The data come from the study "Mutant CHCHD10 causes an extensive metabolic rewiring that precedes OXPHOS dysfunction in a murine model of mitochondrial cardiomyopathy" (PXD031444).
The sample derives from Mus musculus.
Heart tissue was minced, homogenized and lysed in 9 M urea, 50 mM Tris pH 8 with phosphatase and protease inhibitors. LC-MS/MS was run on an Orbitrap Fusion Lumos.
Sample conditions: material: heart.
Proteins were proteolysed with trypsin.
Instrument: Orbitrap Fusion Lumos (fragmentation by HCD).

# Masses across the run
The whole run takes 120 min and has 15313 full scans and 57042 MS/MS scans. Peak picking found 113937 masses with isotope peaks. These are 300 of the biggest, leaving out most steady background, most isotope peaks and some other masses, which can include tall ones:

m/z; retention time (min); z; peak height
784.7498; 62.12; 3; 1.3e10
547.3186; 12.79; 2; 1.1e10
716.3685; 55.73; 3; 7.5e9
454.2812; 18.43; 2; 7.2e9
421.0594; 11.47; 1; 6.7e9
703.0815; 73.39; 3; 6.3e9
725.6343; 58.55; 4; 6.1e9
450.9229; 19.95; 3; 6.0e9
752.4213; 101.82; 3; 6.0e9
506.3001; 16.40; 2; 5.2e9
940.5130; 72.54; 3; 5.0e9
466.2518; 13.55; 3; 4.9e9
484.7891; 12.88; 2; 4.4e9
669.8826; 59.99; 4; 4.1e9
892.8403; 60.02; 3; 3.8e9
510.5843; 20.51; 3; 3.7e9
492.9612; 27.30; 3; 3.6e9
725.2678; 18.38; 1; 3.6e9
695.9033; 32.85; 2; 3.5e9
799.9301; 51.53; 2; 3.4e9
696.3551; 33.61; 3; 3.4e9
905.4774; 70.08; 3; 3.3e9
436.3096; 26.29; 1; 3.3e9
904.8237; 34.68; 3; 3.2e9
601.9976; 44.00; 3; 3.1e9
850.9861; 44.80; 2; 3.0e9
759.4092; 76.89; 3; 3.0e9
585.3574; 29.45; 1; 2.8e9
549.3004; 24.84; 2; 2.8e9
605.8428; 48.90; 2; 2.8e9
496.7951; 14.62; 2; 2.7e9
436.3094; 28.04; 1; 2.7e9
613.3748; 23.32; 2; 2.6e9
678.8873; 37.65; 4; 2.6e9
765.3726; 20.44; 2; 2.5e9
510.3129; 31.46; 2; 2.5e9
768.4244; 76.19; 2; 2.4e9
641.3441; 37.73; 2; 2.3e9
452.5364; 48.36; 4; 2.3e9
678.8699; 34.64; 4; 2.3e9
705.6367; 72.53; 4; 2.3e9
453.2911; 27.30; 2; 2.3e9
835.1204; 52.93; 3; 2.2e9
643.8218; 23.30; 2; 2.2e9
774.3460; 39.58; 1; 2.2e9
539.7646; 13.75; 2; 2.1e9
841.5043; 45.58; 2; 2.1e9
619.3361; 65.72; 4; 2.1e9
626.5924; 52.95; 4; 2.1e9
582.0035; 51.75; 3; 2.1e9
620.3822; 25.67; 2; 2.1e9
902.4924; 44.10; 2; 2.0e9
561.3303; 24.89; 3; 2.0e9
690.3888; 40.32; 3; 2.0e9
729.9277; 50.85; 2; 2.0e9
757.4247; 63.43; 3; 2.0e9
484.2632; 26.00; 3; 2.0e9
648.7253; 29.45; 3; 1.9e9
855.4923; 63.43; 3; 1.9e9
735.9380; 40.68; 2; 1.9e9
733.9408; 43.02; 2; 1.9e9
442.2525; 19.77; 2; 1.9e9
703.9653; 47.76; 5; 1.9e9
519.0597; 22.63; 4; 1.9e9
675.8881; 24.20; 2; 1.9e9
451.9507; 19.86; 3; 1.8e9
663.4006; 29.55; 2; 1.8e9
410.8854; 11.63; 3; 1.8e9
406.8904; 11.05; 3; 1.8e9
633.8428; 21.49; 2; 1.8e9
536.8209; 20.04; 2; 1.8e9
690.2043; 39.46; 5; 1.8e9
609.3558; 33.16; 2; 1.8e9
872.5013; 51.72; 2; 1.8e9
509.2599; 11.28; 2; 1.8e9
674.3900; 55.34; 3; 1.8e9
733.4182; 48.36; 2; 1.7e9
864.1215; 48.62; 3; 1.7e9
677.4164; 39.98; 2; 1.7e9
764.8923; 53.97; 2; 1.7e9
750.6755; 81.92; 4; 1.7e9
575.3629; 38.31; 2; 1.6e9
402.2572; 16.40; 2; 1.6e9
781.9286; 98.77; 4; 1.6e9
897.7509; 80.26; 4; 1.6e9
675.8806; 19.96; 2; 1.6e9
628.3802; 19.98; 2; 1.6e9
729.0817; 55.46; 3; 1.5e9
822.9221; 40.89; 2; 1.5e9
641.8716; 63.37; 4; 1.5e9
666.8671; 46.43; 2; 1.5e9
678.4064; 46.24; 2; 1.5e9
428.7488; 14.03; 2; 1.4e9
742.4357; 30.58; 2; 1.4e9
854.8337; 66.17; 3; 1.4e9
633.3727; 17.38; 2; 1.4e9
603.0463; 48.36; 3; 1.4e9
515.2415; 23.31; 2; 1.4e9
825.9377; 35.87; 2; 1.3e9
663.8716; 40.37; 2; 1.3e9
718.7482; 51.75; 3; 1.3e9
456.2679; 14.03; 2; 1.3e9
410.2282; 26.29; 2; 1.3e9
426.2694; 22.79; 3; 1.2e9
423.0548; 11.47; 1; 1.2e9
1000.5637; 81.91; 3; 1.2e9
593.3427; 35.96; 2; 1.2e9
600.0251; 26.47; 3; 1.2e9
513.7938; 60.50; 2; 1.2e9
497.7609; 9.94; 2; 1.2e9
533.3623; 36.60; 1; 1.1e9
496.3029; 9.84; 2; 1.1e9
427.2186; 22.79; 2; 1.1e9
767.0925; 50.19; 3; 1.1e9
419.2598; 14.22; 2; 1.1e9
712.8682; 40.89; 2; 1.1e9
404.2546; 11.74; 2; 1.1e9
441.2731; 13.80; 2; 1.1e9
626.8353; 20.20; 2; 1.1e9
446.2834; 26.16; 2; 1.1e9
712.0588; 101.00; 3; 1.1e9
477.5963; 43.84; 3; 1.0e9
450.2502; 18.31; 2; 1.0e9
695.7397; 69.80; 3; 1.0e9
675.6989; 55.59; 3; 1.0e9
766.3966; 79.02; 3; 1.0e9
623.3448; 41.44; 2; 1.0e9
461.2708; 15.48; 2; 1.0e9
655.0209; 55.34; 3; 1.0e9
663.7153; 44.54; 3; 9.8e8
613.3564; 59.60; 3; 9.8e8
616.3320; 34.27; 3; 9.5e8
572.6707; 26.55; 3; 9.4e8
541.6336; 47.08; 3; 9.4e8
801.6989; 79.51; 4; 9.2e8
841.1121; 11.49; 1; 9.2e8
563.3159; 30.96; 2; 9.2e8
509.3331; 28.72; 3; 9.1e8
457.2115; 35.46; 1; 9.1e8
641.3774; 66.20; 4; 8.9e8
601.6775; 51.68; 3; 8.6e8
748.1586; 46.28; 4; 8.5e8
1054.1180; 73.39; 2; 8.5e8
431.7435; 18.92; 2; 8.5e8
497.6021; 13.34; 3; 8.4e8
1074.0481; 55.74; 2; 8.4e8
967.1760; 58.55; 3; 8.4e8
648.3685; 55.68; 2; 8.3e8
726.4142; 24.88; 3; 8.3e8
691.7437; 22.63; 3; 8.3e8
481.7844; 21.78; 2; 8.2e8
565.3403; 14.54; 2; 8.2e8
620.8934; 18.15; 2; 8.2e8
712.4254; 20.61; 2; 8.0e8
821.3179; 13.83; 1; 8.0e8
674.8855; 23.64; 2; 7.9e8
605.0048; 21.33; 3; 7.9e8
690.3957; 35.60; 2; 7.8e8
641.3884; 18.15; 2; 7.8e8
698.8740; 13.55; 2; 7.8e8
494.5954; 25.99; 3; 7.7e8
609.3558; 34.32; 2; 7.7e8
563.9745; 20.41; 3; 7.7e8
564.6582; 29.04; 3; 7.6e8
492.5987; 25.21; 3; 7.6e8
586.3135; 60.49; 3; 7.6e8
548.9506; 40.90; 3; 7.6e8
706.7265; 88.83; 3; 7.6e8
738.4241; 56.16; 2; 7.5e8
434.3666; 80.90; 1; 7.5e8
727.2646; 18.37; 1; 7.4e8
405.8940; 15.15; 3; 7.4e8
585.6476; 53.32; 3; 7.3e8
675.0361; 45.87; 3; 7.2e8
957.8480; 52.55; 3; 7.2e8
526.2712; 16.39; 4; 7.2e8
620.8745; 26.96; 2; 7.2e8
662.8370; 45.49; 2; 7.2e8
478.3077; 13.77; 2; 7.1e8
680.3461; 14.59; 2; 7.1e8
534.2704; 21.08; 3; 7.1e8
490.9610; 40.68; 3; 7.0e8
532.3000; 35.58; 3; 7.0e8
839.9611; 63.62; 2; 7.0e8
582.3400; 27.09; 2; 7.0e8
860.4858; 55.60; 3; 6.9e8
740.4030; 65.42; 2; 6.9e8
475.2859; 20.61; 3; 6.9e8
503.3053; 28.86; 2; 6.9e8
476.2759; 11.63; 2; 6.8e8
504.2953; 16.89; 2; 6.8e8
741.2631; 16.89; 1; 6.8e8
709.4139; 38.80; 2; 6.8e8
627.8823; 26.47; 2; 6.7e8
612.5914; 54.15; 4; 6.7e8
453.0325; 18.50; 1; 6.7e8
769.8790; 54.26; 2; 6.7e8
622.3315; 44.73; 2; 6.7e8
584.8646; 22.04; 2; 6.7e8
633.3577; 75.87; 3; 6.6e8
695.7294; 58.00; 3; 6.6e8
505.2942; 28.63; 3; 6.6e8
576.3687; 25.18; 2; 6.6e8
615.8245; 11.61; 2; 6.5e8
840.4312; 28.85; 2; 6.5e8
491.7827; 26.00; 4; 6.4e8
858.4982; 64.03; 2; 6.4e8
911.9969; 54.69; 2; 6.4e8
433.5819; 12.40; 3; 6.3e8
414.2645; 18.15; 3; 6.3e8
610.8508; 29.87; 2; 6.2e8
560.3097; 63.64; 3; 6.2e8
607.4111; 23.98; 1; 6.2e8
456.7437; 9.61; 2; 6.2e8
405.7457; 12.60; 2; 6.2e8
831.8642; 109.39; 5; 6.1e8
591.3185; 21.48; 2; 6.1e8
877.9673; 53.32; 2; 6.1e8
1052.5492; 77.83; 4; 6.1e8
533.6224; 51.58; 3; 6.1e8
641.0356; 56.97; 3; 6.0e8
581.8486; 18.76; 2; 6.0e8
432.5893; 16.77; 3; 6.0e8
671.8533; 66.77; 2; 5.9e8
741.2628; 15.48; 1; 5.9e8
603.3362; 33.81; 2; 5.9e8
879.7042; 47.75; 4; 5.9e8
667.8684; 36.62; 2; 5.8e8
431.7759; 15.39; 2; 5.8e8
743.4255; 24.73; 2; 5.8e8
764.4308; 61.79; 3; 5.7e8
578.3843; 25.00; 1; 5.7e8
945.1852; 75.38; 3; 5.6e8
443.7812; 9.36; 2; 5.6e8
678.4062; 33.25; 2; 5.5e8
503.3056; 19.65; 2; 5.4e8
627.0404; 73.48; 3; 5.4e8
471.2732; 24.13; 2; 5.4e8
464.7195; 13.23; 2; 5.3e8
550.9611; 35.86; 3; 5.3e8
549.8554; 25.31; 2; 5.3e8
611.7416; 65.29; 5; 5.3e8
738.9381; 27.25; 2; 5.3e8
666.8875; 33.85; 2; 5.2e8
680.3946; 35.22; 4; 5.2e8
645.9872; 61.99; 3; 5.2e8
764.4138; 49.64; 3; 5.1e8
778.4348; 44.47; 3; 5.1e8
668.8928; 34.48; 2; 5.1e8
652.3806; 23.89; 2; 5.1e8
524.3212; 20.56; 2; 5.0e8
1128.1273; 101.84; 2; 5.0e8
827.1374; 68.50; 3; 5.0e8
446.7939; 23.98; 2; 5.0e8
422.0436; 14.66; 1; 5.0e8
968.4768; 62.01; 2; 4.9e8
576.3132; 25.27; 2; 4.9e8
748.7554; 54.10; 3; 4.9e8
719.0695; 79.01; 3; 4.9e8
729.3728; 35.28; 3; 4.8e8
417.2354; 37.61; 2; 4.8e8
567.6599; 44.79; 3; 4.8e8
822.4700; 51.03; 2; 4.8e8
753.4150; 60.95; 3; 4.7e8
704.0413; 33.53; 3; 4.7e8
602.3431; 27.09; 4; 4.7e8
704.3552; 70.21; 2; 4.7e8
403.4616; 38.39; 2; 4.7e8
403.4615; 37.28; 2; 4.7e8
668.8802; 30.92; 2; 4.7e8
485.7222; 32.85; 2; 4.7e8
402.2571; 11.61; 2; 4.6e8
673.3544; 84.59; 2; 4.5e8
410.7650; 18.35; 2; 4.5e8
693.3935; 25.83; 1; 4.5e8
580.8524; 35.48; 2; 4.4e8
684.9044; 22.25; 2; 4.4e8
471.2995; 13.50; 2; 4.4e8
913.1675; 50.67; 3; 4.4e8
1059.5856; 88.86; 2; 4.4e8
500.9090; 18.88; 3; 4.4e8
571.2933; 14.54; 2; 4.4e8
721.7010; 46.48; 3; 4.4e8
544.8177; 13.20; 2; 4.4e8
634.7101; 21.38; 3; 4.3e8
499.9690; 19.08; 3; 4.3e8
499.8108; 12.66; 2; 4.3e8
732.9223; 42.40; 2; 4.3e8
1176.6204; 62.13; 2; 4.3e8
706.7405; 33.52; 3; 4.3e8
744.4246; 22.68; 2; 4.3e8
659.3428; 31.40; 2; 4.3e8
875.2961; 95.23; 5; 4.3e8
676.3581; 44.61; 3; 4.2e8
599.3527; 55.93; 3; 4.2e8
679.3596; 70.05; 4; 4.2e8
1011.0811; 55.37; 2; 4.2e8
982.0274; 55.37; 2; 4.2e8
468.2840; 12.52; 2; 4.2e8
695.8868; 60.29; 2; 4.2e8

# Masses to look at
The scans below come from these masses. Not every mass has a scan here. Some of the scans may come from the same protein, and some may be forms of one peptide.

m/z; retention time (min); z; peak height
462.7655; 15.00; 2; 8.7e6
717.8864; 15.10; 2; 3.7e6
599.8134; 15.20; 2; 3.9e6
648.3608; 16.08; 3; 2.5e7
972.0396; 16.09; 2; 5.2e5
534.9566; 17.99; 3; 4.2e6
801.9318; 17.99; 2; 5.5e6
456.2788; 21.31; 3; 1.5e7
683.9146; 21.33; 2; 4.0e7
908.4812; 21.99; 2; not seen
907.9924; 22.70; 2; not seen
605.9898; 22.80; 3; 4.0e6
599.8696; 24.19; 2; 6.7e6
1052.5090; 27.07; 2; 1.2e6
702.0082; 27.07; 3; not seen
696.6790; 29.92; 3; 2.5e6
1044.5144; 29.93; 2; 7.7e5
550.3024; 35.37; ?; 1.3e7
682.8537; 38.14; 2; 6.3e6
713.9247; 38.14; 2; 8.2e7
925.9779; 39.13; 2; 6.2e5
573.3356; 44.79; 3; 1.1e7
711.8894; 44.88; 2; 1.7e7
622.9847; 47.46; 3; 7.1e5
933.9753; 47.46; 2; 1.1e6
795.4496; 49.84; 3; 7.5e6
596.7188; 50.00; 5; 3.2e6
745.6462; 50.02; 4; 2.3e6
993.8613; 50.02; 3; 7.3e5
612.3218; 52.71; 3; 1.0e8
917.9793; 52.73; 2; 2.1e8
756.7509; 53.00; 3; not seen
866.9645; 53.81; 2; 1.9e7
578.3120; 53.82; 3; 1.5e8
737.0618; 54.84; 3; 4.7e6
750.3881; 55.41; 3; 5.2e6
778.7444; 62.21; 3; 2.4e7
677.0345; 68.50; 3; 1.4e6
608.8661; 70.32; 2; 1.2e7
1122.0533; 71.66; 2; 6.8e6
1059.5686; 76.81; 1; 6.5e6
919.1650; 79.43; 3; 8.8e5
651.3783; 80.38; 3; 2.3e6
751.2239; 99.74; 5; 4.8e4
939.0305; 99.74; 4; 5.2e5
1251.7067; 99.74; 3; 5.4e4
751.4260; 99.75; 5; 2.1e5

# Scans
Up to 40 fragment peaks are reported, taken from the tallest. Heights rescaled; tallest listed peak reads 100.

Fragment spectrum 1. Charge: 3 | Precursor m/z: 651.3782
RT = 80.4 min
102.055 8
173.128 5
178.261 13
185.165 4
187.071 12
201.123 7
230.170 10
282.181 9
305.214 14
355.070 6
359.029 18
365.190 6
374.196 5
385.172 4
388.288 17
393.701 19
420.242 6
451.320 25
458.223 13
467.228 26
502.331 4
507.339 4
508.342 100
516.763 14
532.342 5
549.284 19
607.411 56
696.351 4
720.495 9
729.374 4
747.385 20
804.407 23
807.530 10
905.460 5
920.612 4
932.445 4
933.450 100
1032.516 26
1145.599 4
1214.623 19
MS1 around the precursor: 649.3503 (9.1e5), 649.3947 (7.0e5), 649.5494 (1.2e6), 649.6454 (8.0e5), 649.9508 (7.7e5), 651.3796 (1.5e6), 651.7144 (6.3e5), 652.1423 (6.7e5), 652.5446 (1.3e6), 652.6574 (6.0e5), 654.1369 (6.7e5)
Top candidate: (tmtpro)-DEPTGEVLSLVGK(tmtpro) [99%]
Source protein: U5 small nuclear ribonucleoprotein 200 kDa helicase (Snrnp200, Q6P4T2)
Fragment assignments:
508.34  y2
933.45  b6
607.41  y3
1032.52  b7
451.32  y1
804.41  b5
747.39  b4
549.28  b2
1214.62  b9-18
305.21  tag ion
187.07  int GE
807.53  y5
720.50  y4
102.06  immonium E
201.12  int LS
420.24  b1
905.46  a6
173.13  int LS-28
920.61  y6
385.17  int EPTG
1145.60  b8
729.37  b4-18

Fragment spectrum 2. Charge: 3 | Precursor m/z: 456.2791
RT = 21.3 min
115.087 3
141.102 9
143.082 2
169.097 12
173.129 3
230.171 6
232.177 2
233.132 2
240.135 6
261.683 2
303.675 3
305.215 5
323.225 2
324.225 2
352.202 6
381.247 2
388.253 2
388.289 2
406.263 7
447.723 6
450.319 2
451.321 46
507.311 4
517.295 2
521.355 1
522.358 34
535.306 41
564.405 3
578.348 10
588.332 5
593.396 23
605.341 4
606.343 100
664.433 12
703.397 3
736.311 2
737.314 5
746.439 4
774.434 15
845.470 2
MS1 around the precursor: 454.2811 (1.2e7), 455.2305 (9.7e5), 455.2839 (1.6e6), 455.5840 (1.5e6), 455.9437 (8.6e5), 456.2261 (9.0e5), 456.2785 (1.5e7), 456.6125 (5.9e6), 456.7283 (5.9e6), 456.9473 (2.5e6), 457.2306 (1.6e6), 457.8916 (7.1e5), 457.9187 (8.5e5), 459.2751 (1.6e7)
Top candidate: (tmtpro)-TEAPAAAK(tmtpro) [99%]
Source protein: Vesicle-associated membrane protein-associated protein B (Vapb, Q9QY76)
Fragment assignments:
606.34  b3
451.32  y1
535.31  b2
522.36  y2
593.40  y3
774.43  b5
664.43  y4
169.10  int AP
578.35  a3
141.10  int AP-28
406.26  b1
240.14  int APA
305.22  tag ion
588.33  b3-18
507.31  a2
746.44  a5
115.09  int AA-28
703.40  b4
517.30  b2-18
143.08  int AA
261.68  y2^2
381.25  y5^2
845.47  b6

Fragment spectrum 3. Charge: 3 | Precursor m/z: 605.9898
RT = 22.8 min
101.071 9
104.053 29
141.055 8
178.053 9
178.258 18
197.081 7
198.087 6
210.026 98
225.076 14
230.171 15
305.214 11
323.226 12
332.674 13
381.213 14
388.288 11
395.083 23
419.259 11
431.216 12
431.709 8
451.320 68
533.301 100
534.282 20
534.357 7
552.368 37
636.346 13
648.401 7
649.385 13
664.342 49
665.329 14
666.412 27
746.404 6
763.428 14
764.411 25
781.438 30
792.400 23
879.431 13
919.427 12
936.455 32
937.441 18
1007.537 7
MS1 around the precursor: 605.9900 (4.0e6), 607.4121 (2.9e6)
Top candidate: (tmtpro)-NNMQSGVN(deam)NTK(tmtpro) [98%]
Source protein: NADH dehydrogenase [ubiquinone] iron-sulfur protein 4, mitochondrial (Ndufs4, Q9CXZ1)
Fragment assignments:
533.30  b2
451.32  y1
664.34  b3
552.37  y2
936.46  b6
781.44  y4
104.05  immonium M
666.41  y3
764.41  y4-17
792.40  b4
763.43  y4-18
636.35  a3
649.39  y3-17
879.43  b5
919.43  b6-17
419.26  b1
305.21  tag ion
101.07  immonium Q
648.40  y3-18
1007.54  y7-17
534.36  y2-18

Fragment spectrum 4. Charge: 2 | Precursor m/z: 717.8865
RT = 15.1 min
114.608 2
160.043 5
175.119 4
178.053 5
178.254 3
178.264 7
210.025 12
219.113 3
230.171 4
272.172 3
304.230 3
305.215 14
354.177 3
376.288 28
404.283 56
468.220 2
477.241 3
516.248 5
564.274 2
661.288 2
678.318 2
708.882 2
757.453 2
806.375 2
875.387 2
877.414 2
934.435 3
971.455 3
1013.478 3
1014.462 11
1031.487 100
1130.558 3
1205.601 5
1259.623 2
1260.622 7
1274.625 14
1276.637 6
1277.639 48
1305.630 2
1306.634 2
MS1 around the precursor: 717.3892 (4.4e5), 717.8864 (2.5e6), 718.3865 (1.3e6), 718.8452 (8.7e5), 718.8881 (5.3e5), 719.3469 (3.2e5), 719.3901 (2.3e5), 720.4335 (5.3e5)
Top candidate: (tmtpro)-VPGAQNSSQSR [99%]
Source protein: Stomatin-like protein 2, mitochondrial (Stoml2, Q99JB2)
Fragment assignments:
1031.49  y10
404.28  b1
376.29  a1
305.22  tag ion
1014.46  y10-17
516.25  y10^2
175.12  y1
1013.48  y10-18
354.18  int PGAQ
477.24  y4
934.44  y9
877.41  y8
757.45  b5
468.22  int PGAQN
564.27  y5
678.32  y6
661.29  y6-17
708.88  parent-18^2
806.38  y7

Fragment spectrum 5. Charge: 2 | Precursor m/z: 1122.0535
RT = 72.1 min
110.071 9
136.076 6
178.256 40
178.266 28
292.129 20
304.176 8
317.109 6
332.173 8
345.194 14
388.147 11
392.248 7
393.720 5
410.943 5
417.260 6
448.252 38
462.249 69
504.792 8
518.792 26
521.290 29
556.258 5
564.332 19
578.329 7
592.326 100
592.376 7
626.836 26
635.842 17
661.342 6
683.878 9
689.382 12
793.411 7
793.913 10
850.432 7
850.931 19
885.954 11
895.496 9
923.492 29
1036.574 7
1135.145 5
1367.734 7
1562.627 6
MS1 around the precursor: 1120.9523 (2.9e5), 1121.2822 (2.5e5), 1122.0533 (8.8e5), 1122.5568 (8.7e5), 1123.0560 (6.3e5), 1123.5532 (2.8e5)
Top candidate: unassigned

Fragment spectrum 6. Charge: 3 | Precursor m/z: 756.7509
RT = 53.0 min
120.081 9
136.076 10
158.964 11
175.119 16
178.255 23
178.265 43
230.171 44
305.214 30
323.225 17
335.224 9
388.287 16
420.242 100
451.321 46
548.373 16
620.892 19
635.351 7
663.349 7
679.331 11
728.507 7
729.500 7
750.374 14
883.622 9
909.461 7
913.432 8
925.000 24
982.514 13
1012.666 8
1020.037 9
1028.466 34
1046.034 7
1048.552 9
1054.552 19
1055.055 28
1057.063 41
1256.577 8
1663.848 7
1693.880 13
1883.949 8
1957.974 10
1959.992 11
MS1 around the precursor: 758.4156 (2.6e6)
Top candidate: (tmtpro)-N(deam)GWSYDVEEK(tmtpro)K(tmtpro) [99%]
Source protein: NADH dehydrogenase [ubiquinone] iron-sulfur protein 4, mitochondrial (Ndufs4, Q9CXZ1)
Fragment assignments:
420.24  b1
451.32  y1
1028.47  b6
305.21  tag ion
925.00  y10^2
620.89  y5^2
750.37  b4
136.08  immonium Y
883.62  y2
913.43  b5
1012.67  y3
1256.58  b8
909.46  b10^2
663.35  b3
635.35  a3

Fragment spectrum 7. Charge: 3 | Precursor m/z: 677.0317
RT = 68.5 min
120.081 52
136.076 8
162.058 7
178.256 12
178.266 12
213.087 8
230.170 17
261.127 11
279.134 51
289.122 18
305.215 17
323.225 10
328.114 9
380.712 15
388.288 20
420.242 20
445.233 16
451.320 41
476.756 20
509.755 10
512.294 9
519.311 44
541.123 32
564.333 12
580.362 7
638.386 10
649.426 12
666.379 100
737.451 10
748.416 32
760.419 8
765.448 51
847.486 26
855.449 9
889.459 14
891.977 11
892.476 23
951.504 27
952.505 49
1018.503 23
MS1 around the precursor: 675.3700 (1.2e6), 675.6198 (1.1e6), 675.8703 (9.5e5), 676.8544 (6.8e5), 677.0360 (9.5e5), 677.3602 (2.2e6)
Top candidate: unassigned

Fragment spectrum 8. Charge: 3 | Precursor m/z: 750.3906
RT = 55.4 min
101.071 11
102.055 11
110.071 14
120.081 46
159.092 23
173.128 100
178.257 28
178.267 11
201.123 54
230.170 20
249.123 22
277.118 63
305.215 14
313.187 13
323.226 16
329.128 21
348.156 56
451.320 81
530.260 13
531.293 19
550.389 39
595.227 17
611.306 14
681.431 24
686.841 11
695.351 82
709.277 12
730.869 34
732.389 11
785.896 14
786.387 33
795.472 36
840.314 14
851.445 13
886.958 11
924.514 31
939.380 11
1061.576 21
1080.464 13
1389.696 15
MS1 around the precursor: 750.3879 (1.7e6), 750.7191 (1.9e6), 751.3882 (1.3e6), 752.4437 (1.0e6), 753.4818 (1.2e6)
Top candidate: TVFEALQAPAC(cam)HENMVK(tmtpro) [90%]
Source protein: AP-2 complex subunit alpha-1 (Ap2a1, P17426)
Fragment assignments:
173.13  a2
695.35  y9^2
451.32  y1
277.12  int FE
348.16  int FEA
201.12  b2
120.08  immonium F
550.39  y2
795.47  y4
730.87  y10^2
786.39  y11-17^2
924.51  y5
681.43  y3
249.12  int FE-28
1061.58  y6
329.13  int PAC(cam)
531.29  y6^2
595.23  int PAC(cam)HE
1389.70  y9
305.22  tag ion
611.31  y7^2
110.07  immonium H
785.90  y11-18^2
851.45  y12^2
530.26  b5-18
313.19  int ALQ
709.28  int PAC(cam)HEN
101.07  immonium Q
886.96  y13^2
102.06  immonium E
686.84  y9-17^2

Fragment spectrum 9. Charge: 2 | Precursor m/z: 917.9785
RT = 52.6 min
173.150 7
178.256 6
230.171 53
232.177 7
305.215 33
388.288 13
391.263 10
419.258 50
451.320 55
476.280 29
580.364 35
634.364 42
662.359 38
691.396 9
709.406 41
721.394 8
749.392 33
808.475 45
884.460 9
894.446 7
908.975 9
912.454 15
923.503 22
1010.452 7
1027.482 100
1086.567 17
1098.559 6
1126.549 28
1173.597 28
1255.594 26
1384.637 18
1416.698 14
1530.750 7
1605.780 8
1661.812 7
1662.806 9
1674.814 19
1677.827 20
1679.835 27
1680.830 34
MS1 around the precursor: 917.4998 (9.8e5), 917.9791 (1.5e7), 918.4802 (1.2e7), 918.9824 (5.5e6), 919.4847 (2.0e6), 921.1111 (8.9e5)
Top candidate: (tmtpro)-NGWSYDVEEK(tmtpro) [99%]
Source protein: NADH dehydrogenase [ubiquinone] iron-sulfur protein 4, mitochondrial (Ndufs4, Q9CXZ1)
Fragment assignments:
1027.48  b6
451.32  y1
419.26  b1
808.48  y4
634.36  a3
709.41  y3
662.36  b3
580.36  y2
749.39  b4
305.22  tag ion
476.28  b2
1126.55  b7
1173.60  y7
1255.59  b8
923.50  y5
1384.64  b9
1086.57  y6
912.45  b5
1416.70  y9
391.26  a1
884.46  a5
908.98  parent-18^2
691.40  y3-18
721.39  a4
1010.45  b6-17
894.45  b5-18
1098.56  a7

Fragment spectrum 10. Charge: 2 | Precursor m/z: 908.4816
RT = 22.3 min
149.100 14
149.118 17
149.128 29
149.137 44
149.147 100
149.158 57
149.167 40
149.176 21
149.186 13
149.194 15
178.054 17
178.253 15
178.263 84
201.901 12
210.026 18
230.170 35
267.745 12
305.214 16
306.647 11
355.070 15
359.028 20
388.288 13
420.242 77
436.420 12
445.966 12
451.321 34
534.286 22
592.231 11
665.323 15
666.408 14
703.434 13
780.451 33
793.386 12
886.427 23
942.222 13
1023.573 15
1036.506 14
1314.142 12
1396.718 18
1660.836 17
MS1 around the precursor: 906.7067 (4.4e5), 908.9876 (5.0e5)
Top candidate: (tmtpro)-N(deam)NMQSGVNNTK(tmtpro) [99%]
Source protein: NADH dehydrogenase [ubiquinone] iron-sulfur protein 4, mitochondrial (Ndufs4, Q9CXZ1)
Fragment assignments:
420.24  b1
451.32  y1
780.45  y4
534.29  b2
1396.72  y10
305.21  tag ion
665.32  b3
1023.57  y7
666.41  y3
1036.51  b7
793.39  b4

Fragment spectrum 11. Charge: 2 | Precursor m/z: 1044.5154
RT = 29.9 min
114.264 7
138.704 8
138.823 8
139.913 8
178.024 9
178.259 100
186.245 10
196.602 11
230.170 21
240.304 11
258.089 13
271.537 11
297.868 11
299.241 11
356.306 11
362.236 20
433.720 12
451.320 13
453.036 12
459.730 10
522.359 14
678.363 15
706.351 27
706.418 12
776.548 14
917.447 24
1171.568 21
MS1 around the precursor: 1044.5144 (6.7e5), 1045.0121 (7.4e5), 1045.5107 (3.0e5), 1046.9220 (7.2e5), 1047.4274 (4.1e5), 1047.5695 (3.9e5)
Top candidate: (tmtpro)-GPC(cam)SPNPC(cam)YNDAK(tmtpro) [90%]
Source protein: Lactadherin (Mfge8, P21956)
Fragment assignments:
706.35  b4
917.45  b6
1171.57  y7
362.24  b1
522.36  y2
451.32  y1

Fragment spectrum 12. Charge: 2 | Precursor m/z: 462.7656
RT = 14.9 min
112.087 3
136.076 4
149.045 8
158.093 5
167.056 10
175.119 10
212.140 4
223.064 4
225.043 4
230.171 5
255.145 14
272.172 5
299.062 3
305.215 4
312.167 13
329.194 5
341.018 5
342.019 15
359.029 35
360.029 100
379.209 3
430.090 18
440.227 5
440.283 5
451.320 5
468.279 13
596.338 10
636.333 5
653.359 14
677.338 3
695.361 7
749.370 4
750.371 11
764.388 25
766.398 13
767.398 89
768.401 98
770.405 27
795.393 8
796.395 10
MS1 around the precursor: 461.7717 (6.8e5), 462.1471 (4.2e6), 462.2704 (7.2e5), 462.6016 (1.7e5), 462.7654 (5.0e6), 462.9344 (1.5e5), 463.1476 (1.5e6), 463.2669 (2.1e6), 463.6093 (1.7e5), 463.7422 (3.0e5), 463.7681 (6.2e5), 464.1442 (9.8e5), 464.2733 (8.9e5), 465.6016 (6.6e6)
Top candidate: unidentified

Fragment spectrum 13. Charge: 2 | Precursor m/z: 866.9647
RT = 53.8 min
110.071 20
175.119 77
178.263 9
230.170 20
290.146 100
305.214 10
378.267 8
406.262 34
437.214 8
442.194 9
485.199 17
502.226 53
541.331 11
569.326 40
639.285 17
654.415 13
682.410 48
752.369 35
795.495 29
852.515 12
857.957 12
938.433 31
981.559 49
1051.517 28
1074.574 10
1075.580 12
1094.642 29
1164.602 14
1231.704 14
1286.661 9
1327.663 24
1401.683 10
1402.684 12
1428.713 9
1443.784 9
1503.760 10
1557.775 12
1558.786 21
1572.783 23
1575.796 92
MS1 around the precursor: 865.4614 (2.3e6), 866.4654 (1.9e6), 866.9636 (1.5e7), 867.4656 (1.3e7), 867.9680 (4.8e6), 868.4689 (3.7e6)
Top candidate: (tmtpro)-TYIIGELHPDDR [99%]
Source protein: Cytochrome b5 (Cyb5a, P56395)
Fragment assignments:
290.15  y2
175.12  y1
502.23  y4
981.56  b6
682.41  b3
569.33  b2
752.37  y6
406.26  b1
938.43  y8
1094.64  b7
795.50  b4
1051.52  y9
1327.66  y11
110.07  immonium H
639.29  y5
485.20  y4-17
1164.60  y10
1231.70  b8
654.42  a3
852.52  b5
857.96  parent-18^2
541.33  a2
305.21  tag ion
1443.78  b10
437.21  int GELH
378.27  a1

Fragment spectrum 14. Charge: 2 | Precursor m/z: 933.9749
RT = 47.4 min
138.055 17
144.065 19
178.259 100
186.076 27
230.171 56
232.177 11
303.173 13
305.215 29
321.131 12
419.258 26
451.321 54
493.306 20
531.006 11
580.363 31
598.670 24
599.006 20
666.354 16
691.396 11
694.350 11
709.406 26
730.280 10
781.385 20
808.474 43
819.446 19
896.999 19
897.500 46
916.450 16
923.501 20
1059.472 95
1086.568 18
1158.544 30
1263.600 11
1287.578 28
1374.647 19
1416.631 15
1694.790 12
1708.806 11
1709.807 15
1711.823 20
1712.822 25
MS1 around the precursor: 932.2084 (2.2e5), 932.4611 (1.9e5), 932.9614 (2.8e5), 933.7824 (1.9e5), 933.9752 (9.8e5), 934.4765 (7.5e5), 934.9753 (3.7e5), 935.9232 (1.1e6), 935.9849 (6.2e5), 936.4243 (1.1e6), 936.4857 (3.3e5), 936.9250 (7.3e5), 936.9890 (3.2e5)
Relative to scan 9, the neutral mass is about 31.99 Da heavier. The peaks in common include that scan's b1, y1, y2, y3, y4, y5 and y6. Moved by the same mass: that scan's b3 to 694.35, b4 to 781.39, b6 to 1059.47, b7 to 1158.54, b8 to 1287.58.
Top candidate: (tmtpro)-NGW(diox)SYDVEEK(tmtpro) [90%]
Source protein: NADH dehydrogenase [ubiquinone] iron-sulfur protein 4, mitochondrial (Ndufs4, Q9CXZ1)
Fragment assignments:
1059.47  b6
451.32  y1
808.47  y4
580.36  y2
1158.54  b7
305.22  tag ion
1287.58  b8
709.41  y3
419.26  b1
923.50  y5
781.39  b4
1374.65  y8-17
1086.57  y6
666.35  a3
1416.63  b9
694.35  b3
691.40  y3-18

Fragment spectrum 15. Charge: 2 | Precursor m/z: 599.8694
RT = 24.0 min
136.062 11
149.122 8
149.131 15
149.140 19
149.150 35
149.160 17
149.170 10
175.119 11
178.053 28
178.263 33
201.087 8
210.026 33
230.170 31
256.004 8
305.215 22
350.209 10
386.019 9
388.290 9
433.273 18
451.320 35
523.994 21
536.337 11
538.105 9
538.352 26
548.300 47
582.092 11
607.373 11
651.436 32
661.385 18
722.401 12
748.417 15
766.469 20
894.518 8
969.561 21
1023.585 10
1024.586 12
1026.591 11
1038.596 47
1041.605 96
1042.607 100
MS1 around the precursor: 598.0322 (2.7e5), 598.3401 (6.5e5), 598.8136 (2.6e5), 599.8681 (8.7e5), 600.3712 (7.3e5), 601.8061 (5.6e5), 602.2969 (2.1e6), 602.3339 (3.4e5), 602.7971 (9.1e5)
Top candidate: RFFPISK(tmtpro) [90%]
Source protein: Translation initiation factor eIF2B subunit epsilon (Eif2b5, Q8CHW4)
Fragment assignments:
1042.61  y6
548.30  b4
451.32  y1
651.44  y3
538.35  y2
305.22  tag ion
661.39  b5
748.42  b6

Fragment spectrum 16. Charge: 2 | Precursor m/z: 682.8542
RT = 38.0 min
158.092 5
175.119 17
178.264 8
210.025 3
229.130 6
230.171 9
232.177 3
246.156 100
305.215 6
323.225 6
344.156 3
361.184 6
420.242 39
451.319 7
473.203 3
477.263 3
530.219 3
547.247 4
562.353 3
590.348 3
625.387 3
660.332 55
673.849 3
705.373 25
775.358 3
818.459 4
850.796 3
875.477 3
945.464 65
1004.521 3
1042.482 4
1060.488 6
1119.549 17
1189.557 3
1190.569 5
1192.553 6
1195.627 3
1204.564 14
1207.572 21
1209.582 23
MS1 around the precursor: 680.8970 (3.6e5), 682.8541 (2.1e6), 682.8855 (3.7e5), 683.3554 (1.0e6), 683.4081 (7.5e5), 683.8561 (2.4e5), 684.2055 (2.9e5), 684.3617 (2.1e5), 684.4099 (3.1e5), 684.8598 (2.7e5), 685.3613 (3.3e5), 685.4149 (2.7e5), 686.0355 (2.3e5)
Top candidate: (tmtpro)-DGEVLEDQR [95%]
Source protein: C230071H18Rik protein (C230071H18Rik, Q8C801)
Fragment assignments:
945.46  y8
660.33  y5
420.24  b1
705.37  b4
175.12  y1
305.22  tag ion
158.09  y1-17
818.46  b5
547.25  y4
477.26  b2
673.85  parent-18^2
530.22  y4-17

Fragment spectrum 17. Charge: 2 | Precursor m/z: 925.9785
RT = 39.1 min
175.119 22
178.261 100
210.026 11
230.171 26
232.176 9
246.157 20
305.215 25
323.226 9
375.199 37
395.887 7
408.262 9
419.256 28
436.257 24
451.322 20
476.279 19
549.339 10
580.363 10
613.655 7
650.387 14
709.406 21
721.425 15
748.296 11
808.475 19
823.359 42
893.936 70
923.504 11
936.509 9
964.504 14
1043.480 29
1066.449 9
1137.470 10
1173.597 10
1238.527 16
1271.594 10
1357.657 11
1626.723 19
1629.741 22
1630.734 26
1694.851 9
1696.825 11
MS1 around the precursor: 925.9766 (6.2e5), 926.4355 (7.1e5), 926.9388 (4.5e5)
Relative to scan 9, this peptide measures about 16.00 Da heavier. Recurring here: that scan's b1, b2, y1, y2, y3, y4, y5 and y7. Moved by the same mass: that scan's b6 to 1043.48, b8 to 1271.59.
Top candidate: (tmtpro)-NGW(ox)SYDVEEK(tmtpro) [90%]
Source protein: NADH dehydrogenase [ubiquinone] iron-sulfur protein 4, mitochondrial (Ndufs4, Q9CXZ1)
Fragment assignments:
1043.48  b6
419.26  b1
305.22  tag ion
709.41  y3
451.32  y1
476.28  b2
808.48  y4
1357.66  y8-18
923.50  y5
580.36  y2
1271.59  b8
1173.60  y7

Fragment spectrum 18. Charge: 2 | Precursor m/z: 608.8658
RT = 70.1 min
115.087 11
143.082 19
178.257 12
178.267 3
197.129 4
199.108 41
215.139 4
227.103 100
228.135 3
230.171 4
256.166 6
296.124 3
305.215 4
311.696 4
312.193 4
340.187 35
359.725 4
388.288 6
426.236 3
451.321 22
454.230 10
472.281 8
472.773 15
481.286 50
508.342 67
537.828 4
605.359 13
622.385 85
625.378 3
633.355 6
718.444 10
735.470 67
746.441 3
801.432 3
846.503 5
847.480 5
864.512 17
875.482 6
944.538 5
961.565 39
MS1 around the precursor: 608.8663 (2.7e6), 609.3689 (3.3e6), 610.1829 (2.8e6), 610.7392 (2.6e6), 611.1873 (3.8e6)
Top candidate: (ac)-SLPANQIK(tmtpro) [90%]
Source protein: Potassium channel tetramerisation domain containing 14 (Kctd14, A0A0U1RNG7)
Fragment assignments:
340.19  b3
451.32  y1
305.22  tag ion
215.14  a2
312.19  a3

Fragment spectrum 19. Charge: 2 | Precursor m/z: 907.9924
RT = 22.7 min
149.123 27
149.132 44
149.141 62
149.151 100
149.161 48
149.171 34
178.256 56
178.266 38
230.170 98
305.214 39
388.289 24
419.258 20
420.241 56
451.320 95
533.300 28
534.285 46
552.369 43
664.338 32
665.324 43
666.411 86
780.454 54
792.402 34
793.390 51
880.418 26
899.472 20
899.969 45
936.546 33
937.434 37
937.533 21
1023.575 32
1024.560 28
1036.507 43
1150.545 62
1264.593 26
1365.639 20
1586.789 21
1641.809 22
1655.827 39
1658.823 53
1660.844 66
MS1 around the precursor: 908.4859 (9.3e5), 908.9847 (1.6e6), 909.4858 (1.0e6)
Against scan 3, this peptide measures about 0.98 Da lighter. Shared peaks include that scan's b1, b2, b3, b4, y1, y2 and y3. Moved by the same mass: scan 3's y4 to 780.45.
Top candidate: (tmtpro)-NNMQSGVNNTK(tmtpro) [99%]
Source protein: NADH dehydrogenase [ubiquinone] iron-sulfur protein 4, mitochondrial (Ndufs4, Q9CXZ1)
Fragment assignments:
451.32  y1
666.41  y3
780.45  y4
552.37  y2
305.21  tag ion
792.40  b4
936.55  y6
664.34  b3
1023.58  y7
533.30  b2
419.26  b1
899.47  parent-17^2

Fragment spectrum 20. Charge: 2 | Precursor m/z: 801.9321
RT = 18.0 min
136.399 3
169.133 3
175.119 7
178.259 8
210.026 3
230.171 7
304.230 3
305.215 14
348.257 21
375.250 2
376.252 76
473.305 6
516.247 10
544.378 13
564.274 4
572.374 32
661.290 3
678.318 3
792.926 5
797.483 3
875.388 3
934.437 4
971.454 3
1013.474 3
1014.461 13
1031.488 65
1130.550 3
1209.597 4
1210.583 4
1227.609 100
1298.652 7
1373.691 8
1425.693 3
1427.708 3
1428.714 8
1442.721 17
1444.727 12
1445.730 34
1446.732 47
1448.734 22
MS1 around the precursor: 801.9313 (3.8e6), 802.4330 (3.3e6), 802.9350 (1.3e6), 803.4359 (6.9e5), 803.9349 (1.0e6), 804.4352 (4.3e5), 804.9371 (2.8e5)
Compared with scan 4, this peptide measures about 168.09 Da heavier. The peaks in common include that scan's y1, y5, y6, y9, y10 and y10^2. Shifted by that mass: that scan's b1 to 572.37 (b3 here).
Top candidate: (tmtpro)-APVPGAQNSSQSR [99%]
Source protein: Stomatin-like protein 2, mitochondrial (Stoml2, Q99JB2)
Fragment assignments:
1227.61  y12
376.25  b1
1031.49  y10
572.37  b3
348.26  a1
305.22  tag ion
1014.46  y10-17
544.38  a3
516.25  y10^2
175.12  y1
473.31  b2
792.93  parent-18^2
934.44  y9
1210.58  y12-17
564.27  y5
1209.60  y12-18
661.29  y6-17
1013.47  y10-18
678.32  y6
797.48  b6
1130.55  y11

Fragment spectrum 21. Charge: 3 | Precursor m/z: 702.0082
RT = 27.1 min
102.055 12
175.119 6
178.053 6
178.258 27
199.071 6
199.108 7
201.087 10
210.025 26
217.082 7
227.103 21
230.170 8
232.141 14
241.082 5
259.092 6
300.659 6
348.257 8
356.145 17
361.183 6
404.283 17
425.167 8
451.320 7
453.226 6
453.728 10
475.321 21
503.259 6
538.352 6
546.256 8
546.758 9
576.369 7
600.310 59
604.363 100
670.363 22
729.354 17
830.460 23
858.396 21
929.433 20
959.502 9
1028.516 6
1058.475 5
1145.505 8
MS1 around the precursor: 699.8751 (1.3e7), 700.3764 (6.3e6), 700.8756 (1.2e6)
Top candidate: (tmtpro)-VAEPEESEAEEPAAEGR [99%]
Source protein: Matrix-remodeling-associated protein 7 (Mxra7, Q9CZH7)
Fragment assignments:
604.36  b3
600.31  y6
830.46  b5
858.40  y8
227.10  int EP
475.32  b2
929.43  y9
356.15  int EPE
729.35  y7
404.28  b1
232.14  y2
102.06  immonium E
201.09  int AE
959.50  b6
1145.51  y11
199.11  int EP-28
576.37  a3
217.08  int ES
1028.52  b7-18
199.07  int ES-18
175.12  y1
300.66  y6^2
361.18  y3
503.26  y5
259.09  int EE
241.08  int EE-18
1058.48  y10

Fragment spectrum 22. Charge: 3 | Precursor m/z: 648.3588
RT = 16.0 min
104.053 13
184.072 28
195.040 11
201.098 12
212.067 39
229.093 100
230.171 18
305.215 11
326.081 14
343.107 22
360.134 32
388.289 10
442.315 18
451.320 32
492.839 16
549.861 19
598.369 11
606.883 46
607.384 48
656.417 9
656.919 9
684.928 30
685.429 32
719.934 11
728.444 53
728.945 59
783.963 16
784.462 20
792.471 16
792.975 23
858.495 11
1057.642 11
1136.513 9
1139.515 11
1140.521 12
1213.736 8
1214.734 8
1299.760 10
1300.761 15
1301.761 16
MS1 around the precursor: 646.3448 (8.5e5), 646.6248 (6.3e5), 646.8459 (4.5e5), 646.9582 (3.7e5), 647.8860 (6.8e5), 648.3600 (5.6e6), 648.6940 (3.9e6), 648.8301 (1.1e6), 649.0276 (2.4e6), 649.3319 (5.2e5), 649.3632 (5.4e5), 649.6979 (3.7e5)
Top candidate: NNMQSGVNNTK(tmtpro)K(tmtpro) [99%]
Source protein: NADH dehydrogenase [ubiquinone] iron-sulfur protein 4, mitochondrial (Ndufs4, Q9CXZ1)
Fragment assignments:
229.09  b2
728.95  y8^2+i
728.44  y8^2
607.38  y5^2+i
606.88  y5^2
212.07  b2-17
451.32  y1
685.43  y7^2+i
360.13  b3
684.93  y7^2
792.98  y9^2+i
343.11  b3-17
784.46  y9-17^2+i
549.86  y4^2
442.32  y2^2
792.47  y9^2
783.96  y9-17^2
492.84  y3^2
104.05  immonium M
201.10  a2
598.37  y5-17^2
305.22  tag ion
719.93  y8-17^2
656.92  y6^2+i
656.42  y6^2

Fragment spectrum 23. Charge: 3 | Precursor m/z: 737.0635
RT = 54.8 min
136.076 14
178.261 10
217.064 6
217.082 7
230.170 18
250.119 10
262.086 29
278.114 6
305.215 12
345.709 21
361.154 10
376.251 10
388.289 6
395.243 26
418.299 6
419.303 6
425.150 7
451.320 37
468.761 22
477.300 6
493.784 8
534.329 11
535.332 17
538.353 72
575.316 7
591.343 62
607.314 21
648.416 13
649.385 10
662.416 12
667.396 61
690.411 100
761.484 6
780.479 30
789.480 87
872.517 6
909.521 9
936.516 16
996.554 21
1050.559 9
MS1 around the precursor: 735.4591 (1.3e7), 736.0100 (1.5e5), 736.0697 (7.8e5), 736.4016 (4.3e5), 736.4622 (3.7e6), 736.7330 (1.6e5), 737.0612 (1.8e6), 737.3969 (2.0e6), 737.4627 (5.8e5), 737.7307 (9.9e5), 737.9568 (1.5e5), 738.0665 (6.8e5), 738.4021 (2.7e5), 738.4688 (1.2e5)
Top candidate: (tmtpro)-ATNVVM(ox)NYSEIESK(tmtpro) [99%]
Source protein: a variant or close relative of Clathrin interactor 1 (Clint1, Q99KN9)
Fragment assignments:
690.41  b4
789.48  b5
538.35  y2
591.34  b3
667.40  y3
451.32  y1
780.48  y4
262.09  int M(ox)N
996.55  y6
936.52  b6
136.08  immonium Y
662.42  a4
305.22  tag ion
376.25  b1
250.12  int NY-28
361.15  int VM(ox)N
649.39  y3-18
909.52  y5
1050.56  b7
217.08  int SE
425.15  int M(ox)NY
477.30  b2
278.11  int NY
761.48  a5
872.52  b6-64

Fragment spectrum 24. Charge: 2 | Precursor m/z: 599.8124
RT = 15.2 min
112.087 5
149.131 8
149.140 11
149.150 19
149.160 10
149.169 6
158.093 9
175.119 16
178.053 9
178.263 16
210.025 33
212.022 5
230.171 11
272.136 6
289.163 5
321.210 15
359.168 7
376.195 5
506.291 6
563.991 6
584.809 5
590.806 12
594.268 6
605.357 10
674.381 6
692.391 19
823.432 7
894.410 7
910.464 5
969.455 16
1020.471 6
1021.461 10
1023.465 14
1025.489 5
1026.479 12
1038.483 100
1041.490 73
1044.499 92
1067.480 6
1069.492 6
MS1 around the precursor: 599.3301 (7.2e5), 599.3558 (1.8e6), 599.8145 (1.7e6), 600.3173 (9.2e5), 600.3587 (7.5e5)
Top candidate: (tmtpro)-GGSVSMSGGR [99%]
Source protein: RING-type E3 ubiquitin transferase (Trim63, F8VPZ1)
Fragment assignments:
692.39  b5
175.12  y1
590.81  parent-18^2
605.36  b4
158.09  y1-17
359.17  y4-17
823.43  b6
594.27  y6
674.38  b5-18
272.14  y3-17
506.29  b3
910.46  b7
289.16  y3
376.20  y4
112.09  immonium R-17

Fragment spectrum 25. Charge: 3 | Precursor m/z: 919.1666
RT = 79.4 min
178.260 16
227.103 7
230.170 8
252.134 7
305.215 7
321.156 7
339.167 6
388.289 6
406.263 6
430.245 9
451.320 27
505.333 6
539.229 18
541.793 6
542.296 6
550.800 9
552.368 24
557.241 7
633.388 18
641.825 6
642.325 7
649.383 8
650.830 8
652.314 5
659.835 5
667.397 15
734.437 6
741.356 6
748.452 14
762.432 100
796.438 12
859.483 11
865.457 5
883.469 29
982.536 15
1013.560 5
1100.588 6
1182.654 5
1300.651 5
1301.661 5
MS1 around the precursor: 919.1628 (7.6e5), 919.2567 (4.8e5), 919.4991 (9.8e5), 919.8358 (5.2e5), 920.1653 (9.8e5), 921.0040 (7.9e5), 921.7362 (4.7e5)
Top candidate: (tmtpro)-TVQEPPGSMSIAASLVSEDTK(tmtpro) [99%]
Source protein: RAB11-binding protein RELCH (Relch, Q148V7)
Fragment assignments:
762.43  b4
883.47  y5
451.32  y1
552.37  y2
633.39  b3
667.40  y3
982.54  y6
796.44  y4
859.48  b5
649.38  y3-18
227.10  int EP
305.22  tag ion
252.13  int PPG
557.24  int PPGSMS
505.33  b2
339.17  int PPGS
1100.59  b8
734.44  a4
406.26  b1
1013.56  b7
1301.66  b10-18+i
1300.65  b10-18
1182.65  y8
865.46  y5-18

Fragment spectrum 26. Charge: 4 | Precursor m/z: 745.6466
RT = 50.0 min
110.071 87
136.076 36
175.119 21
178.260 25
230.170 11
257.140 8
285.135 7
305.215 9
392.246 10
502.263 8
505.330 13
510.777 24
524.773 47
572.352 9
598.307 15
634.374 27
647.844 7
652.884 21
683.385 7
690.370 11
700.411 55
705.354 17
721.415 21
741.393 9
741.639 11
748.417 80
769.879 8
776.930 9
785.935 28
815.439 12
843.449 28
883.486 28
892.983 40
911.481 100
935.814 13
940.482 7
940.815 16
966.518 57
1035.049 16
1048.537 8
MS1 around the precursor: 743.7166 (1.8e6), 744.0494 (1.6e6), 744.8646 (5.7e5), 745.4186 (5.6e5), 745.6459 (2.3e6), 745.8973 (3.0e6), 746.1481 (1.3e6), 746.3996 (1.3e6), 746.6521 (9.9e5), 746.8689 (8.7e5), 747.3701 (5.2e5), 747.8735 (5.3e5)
Top candidate: (tmtpro)-SLENYHFVDEHGK(tmtpro)DQGINIR [99%]
Source protein: Clathrin interactor 1 (Clint1, Q99KN9)
Fragment assignments:
911.48  b5
110.07  immonium H
748.42  b4
966.52  y14^2
700.41  y6
524.77  b6^2
892.98  y13^2
136.08  immonium Y
785.94  y11^2
843.45  y12^2
883.49  a5
634.37  b3
652.88  y9^2
175.12  y1
721.42  y10^2
705.35  b9^2
1035.05  y15^2
598.31  b7^2
505.33  b2
935.81  b19^3
815.44  y7
690.37  y15^3
741.64  parent-17^4+i
392.25  b1
572.35  y5
305.22  tag ion
776.93  y11-18^2
741.39  parent-17^4
257.14  int HF-28
769.88  b10^2
1048.54  b6
285.14  int HF
683.39  y6-17
647.84  b8^2

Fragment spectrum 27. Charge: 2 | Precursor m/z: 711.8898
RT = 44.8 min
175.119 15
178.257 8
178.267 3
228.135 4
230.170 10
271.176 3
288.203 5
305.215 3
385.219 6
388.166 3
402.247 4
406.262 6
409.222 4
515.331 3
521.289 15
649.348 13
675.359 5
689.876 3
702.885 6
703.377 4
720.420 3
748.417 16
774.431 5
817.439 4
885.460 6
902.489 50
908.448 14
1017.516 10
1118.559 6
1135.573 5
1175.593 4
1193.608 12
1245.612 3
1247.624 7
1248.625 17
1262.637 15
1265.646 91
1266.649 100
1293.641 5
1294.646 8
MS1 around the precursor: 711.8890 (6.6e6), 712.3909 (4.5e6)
Top candidate: (tmtpro)-TDQVC(cam)INLR [99%]
Source protein: EGF-containing fibulin-like extracellular matrix protein 1 (Efemp1, Q8BPB5)
Fragment assignments:
902.49  y7
748.42  b4
175.12  y1
521.29  b2
908.45  b5
649.35  b3
1017.52  y8
385.22  y3-17
702.89  parent-18^2
885.46  y7-17
406.26  b1
774.43  y6
1135.57  b7
675.36  y5
288.20  y2
402.25  y3
703.38  parent-17^2
388.17  int QVC(cam)
305.22  tag ion
515.33  y4
720.42  a4
271.18  y2-17

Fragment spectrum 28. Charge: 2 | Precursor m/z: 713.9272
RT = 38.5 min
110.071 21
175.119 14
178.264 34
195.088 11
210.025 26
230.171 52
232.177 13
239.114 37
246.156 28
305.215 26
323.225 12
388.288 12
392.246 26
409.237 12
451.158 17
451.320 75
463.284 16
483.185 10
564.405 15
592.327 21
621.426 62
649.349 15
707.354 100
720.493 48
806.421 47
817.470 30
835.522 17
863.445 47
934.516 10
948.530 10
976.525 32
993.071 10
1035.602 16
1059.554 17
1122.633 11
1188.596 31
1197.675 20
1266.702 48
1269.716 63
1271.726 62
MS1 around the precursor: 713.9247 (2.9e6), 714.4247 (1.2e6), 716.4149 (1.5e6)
Top candidate: (tmtpro)-SAEDVGLK(tmtpro) [99%]
Source protein: Replication protein A 70 kDa DNA-binding subunit (Rpa1, Q8VEE4)
Fragment assignments:
707.35  b4
451.32  y1
621.43  y3
720.49  y4
806.42  b5
863.45  b6
976.53  b7
305.22  tag ion
392.25  b1
592.33  b3
835.52  y5
463.28  b2
1035.60  y7
564.41  y2
948.53  a7

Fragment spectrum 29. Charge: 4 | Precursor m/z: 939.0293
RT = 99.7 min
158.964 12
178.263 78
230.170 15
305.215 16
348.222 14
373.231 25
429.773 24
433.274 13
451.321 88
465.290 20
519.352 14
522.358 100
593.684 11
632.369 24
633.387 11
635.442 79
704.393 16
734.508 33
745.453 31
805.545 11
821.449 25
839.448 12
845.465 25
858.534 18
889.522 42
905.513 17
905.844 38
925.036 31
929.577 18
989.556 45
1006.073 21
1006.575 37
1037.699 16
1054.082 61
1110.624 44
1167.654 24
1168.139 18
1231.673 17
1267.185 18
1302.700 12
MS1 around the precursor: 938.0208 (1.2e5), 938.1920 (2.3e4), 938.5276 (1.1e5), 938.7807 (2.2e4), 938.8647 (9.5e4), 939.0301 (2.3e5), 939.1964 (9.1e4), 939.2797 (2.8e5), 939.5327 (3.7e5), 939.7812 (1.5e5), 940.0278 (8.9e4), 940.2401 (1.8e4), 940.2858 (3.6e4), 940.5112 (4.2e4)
Top candidate: (tmtpro)-QAQILASEAEK(tmtpro)AEQ(deam)INQAAGEASAVLAK(tmtpro) [90%]; or (tmtpro)-QAQILASEAEK(tmtpro)AEQIN(deam)QAAGEASAVLAK(tmtpro) [5%]
Localization is not certain.
Source protein: Stomatin-like protein 2, mitochondrial (Stoml2, Q99JB2)
Fragment assignments, taking the likeliest candidate:
522.36  y2
451.32  y1
635.44  y3
1054.08  b14^2
989.56  b13^2
1110.62  b15^2
889.52  b11^2
734.51  y4
925.04  b12^2
745.45  b4
632.37  b3
1167.65  b16^2
929.58  b6
1267.19  b18^2
858.53  b5
1231.67  b17^2
305.22  tag ion
433.27  b1
1302.70  b19^2
633.39  int AEK(tmtpro)
805.55  y5

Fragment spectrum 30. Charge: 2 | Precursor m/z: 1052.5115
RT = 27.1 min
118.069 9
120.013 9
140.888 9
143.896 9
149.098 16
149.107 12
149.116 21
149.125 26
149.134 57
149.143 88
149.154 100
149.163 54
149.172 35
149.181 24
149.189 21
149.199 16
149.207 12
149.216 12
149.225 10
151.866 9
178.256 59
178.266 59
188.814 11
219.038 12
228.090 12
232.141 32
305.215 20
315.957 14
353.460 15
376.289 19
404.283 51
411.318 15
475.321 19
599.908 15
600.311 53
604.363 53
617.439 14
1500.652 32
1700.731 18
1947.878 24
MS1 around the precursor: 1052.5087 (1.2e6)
Same neutral mass as scan 21, in a different charge state and at about the same time. The peaks in common include scan 21's b1, b2, b3, y2 and y6.
Top candidate: (tmtpro)-VAEPEESEAEEPAAEGR [90%]
Source protein: Matrix-remodeling-associated protein 7 (Mxra7, Q9CZH7)
Fragment assignments:
600.31  y6
604.36  b3
404.28  b1
1500.65  y14
232.14  y2
305.22  tag ion
475.32  b2
376.29  a1
1700.73  y16

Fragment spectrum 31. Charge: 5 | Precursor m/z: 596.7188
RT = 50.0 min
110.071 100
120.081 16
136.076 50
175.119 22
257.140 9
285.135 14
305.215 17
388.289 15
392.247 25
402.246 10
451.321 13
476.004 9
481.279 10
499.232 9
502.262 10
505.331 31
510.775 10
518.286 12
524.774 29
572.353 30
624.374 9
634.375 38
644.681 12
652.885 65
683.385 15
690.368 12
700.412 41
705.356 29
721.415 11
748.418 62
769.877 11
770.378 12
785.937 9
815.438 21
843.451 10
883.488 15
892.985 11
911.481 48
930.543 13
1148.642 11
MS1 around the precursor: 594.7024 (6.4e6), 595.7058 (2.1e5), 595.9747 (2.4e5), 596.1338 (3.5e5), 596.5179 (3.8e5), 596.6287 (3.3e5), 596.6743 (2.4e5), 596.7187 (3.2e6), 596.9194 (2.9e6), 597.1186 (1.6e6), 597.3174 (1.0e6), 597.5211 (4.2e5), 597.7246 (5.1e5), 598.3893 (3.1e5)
The same neutral mass as scan 26, in a different charge state and at about the same time. Recurring here: that scan's y6, y7, y9^2, y10^2, y11^2, y12^2, y13^2 and y15^3.
Top candidate: (tmtpro)-SLENYHFVDEHGK(tmtpro)DQGINIR [99%]
Source protein: Clathrin interactor 1 (Clint1, Q99KN9)
Fragment assignments:
110.07  immonium H
652.89  y9^2
748.42  b4
136.08  immonium Y
911.48  b5
700.41  y6
634.38  b3
505.33  b2
572.35  y5
705.36  b9^2
524.77  b6^2
392.25  b1
175.12  y1
815.44  y7
305.22  tag ion
120.08  immonium F
883.49  a5
683.39  y6-17
285.14  int HF
770.38  b10^2+i
690.37  y15^3
644.68  y14^3
769.88  b10^2
892.99  y13^2
721.42  y10^2
402.25  y3
481.28  y10^3
843.45  y12^2
624.37  y8^2
785.94  y11^2
257.14  int HF-28
499.23  int HFVD

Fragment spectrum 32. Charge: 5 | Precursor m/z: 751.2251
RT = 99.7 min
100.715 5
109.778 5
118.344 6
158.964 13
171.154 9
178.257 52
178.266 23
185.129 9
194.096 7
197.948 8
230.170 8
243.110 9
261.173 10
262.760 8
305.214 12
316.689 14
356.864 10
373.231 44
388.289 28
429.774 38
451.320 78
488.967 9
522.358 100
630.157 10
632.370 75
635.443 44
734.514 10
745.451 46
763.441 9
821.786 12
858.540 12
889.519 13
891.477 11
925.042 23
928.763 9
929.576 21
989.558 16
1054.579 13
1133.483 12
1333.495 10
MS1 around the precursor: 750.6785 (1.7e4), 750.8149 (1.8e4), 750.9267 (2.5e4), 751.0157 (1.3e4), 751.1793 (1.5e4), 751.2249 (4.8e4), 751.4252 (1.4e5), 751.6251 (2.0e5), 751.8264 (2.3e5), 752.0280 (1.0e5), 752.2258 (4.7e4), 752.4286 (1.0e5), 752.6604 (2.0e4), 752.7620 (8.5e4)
Compared with scan 29, the neutral mass is about 1.00 Da lighter. Recurring here: that scan's b6, b11^2, b12^2, b13^2, y1, y2, y3 and y4.
Top candidate: (tmtpro)-QAQILASEAEK(tmtpro)AEQINQAAGEASAVLAK(tmtpro) [90%]
Source protein: Stomatin-like protein 2, mitochondrial (Stoml2, Q99JB2)
Fragment assignments:
522.36  y2
451.32  y1
632.37  b3
745.45  b4
635.44  y3
925.04  b12^2
929.58  b6
989.56  b13^2
889.52  b11^2
305.21  tag ion
858.54  b5
734.51  y4
185.13  int LA
243.11  int NQ

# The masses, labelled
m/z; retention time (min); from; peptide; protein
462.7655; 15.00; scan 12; not assigned; -
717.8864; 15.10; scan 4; (tmtpro)-VPGAQNSSQSR; Stoml2
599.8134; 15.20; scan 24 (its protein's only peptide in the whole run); (tmtpro)-GGSVSMSGGR; Trim63 (rests on one peptide)
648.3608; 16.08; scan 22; NNMQSGVNNTK(tmtpro)K(tmtpro); Ndufs4
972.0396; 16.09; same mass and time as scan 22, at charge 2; NNMQSGVNNTK(tmtpro)K(tmtpro); Ndufs4
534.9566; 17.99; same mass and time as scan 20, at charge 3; (tmtpro)-APVPGAQNSSQSR; Stoml2
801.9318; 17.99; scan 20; (tmtpro)-APVPGAQNSSQSR; Stoml2
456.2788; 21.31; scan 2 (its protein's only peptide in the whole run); (tmtpro)-TEAPAAAK(tmtpro); Vapb (rests on one peptide)
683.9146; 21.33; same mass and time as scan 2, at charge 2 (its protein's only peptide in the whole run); (tmtpro)-TEAPAAAK(tmtpro); Vapb (rests on one peptide)
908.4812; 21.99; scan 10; (tmtpro)-N(deam)NMQSGVNNTK(tmtpro); Ndufs4
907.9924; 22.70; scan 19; (tmtpro)-NNMQSGVNNTK(tmtpro); Ndufs4
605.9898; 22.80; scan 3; (tmtpro)-NNMQSGVN(deam)NTK(tmtpro); Ndufs4
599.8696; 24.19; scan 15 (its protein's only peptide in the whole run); RFFPISK(tmtpro); Eif2b5 (rests on one peptide)
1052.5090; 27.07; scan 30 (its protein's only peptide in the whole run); (tmtpro)-VAEPEESEAEEPAAEGR; Mxra7 (rests on one peptide)
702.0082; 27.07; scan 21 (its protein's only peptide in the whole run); (tmtpro)-VAEPEESEAEEPAAEGR; Mxra7 (rests on one peptide)
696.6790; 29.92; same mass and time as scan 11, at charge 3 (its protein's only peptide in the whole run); (tmtpro)-GPC(cam)SPNPC(cam)YNDAK(tmtpro); Mfge8 (rests on one peptide)
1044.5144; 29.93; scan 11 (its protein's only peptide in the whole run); (tmtpro)-GPC(cam)SPNPC(cam)YNDAK(tmtpro); Mfge8 (rests on one peptide)
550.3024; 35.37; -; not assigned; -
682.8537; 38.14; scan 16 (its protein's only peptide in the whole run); (tmtpro)-DGEVLEDQR; C230071H18Rik protein (Q8C801) (rests on one peptide)
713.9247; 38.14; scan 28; (tmtpro)-SAEDVGLK(tmtpro); Rpa1
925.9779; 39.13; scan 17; (tmtpro)-NGW(ox)SYDVEEK(tmtpro); Ndufs4
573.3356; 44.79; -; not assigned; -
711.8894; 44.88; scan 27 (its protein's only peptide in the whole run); (tmtpro)-TDQVC(cam)INLR; Efemp1 (rests on one peptide)
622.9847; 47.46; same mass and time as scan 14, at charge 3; (tmtpro)-NGW(diox)SYDVEEK(tmtpro); Ndufs4
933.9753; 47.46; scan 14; (tmtpro)-NGW(diox)SYDVEEK(tmtpro); Ndufs4
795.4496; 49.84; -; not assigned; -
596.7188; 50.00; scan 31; (tmtpro)-SLENYHFVDEHGK(tmtpro)DQGINIR; Clint1
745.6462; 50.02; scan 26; (tmtpro)-SLENYHFVDEHGK(tmtpro)DQGINIR; Clint1
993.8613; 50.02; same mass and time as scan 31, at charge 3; (tmtpro)-SLENYHFVDEHGK(tmtpro)DQGINIR; Clint1
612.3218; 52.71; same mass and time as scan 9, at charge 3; (tmtpro)-NGWSYDVEEK(tmtpro); Ndufs4
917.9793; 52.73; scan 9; (tmtpro)-NGWSYDVEEK(tmtpro); Ndufs4
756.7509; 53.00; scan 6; (tmtpro)-N(deam)GWSYDVEEK(tmtpro)K(tmtpro); Ndufs4
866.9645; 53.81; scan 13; (tmtpro)-TYIIGELHPDDR; Cyb5a
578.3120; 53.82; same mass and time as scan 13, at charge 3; (tmtpro)-TYIIGELHPDDR; Cyb5a
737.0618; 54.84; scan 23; (tmtpro)-ATNVVM(ox)NYSEIESK(tmtpro); a variant or close relative of Clint1
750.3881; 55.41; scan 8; TVFEALQAPAC(cam)HENMVK(tmtpro); Ap2a1
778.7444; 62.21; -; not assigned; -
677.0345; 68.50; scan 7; not assigned; -
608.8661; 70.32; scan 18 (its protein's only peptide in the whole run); (ac)-SLPANQIK(tmtpro); Kctd14 (rests on one peptide)
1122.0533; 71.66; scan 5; not assigned; -
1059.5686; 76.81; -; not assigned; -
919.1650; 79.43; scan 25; (tmtpro)-TVQEPPGSMSIAASLVSEDTK(tmtpro); Relch
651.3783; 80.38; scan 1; (tmtpro)-DEPTGEVLSLVGK(tmtpro); Snrnp200
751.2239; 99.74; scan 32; (tmtpro)-QAQILASEAEK(tmtpro)AEQINQAAGEASAVLAK(tmtpro); Stoml2
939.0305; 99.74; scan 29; (tmtpro)-QAQILASEAEK(tmtpro)AEQ(deam)INQAAGEASAVLAK(tmtpro) (site uncertain); Stoml2
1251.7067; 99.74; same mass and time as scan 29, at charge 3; (tmtpro)-QAQILASEAEK(tmtpro)AEQ(deam)INQAAGEASAVLAK(tmtpro) (site uncertain); Stoml2
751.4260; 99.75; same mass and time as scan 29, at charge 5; (tmtpro)-QAQILASEAEK(tmtpro)AEQ(deam)INQAAGEASAVLAK(tmtpro) (site uncertain); Stoml2

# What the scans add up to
- Scans 3, 6, 9, 10, 14, 17, 19 and 22: 4 peptides of NADH dehydrogenase [ubiquinone] iron-sulfur protein 4, mitochondrial (Ndufs4, Q9CXZ1). These scans cover residues 85-96 and 141-151 of its 175 residues.
- Scans 4, 20, 29 and 32: 3 peptides of Stomatin-like protein 2, mitochondrial (Stoml2, Q99JB2). These scans cover residues 223-250 and 322-334 of its 353 residues.
- Scans 23, 26 and 31: 2 peptides of Clathrin interactor 1 (Clint1, Q99KN9) or of its close relatives.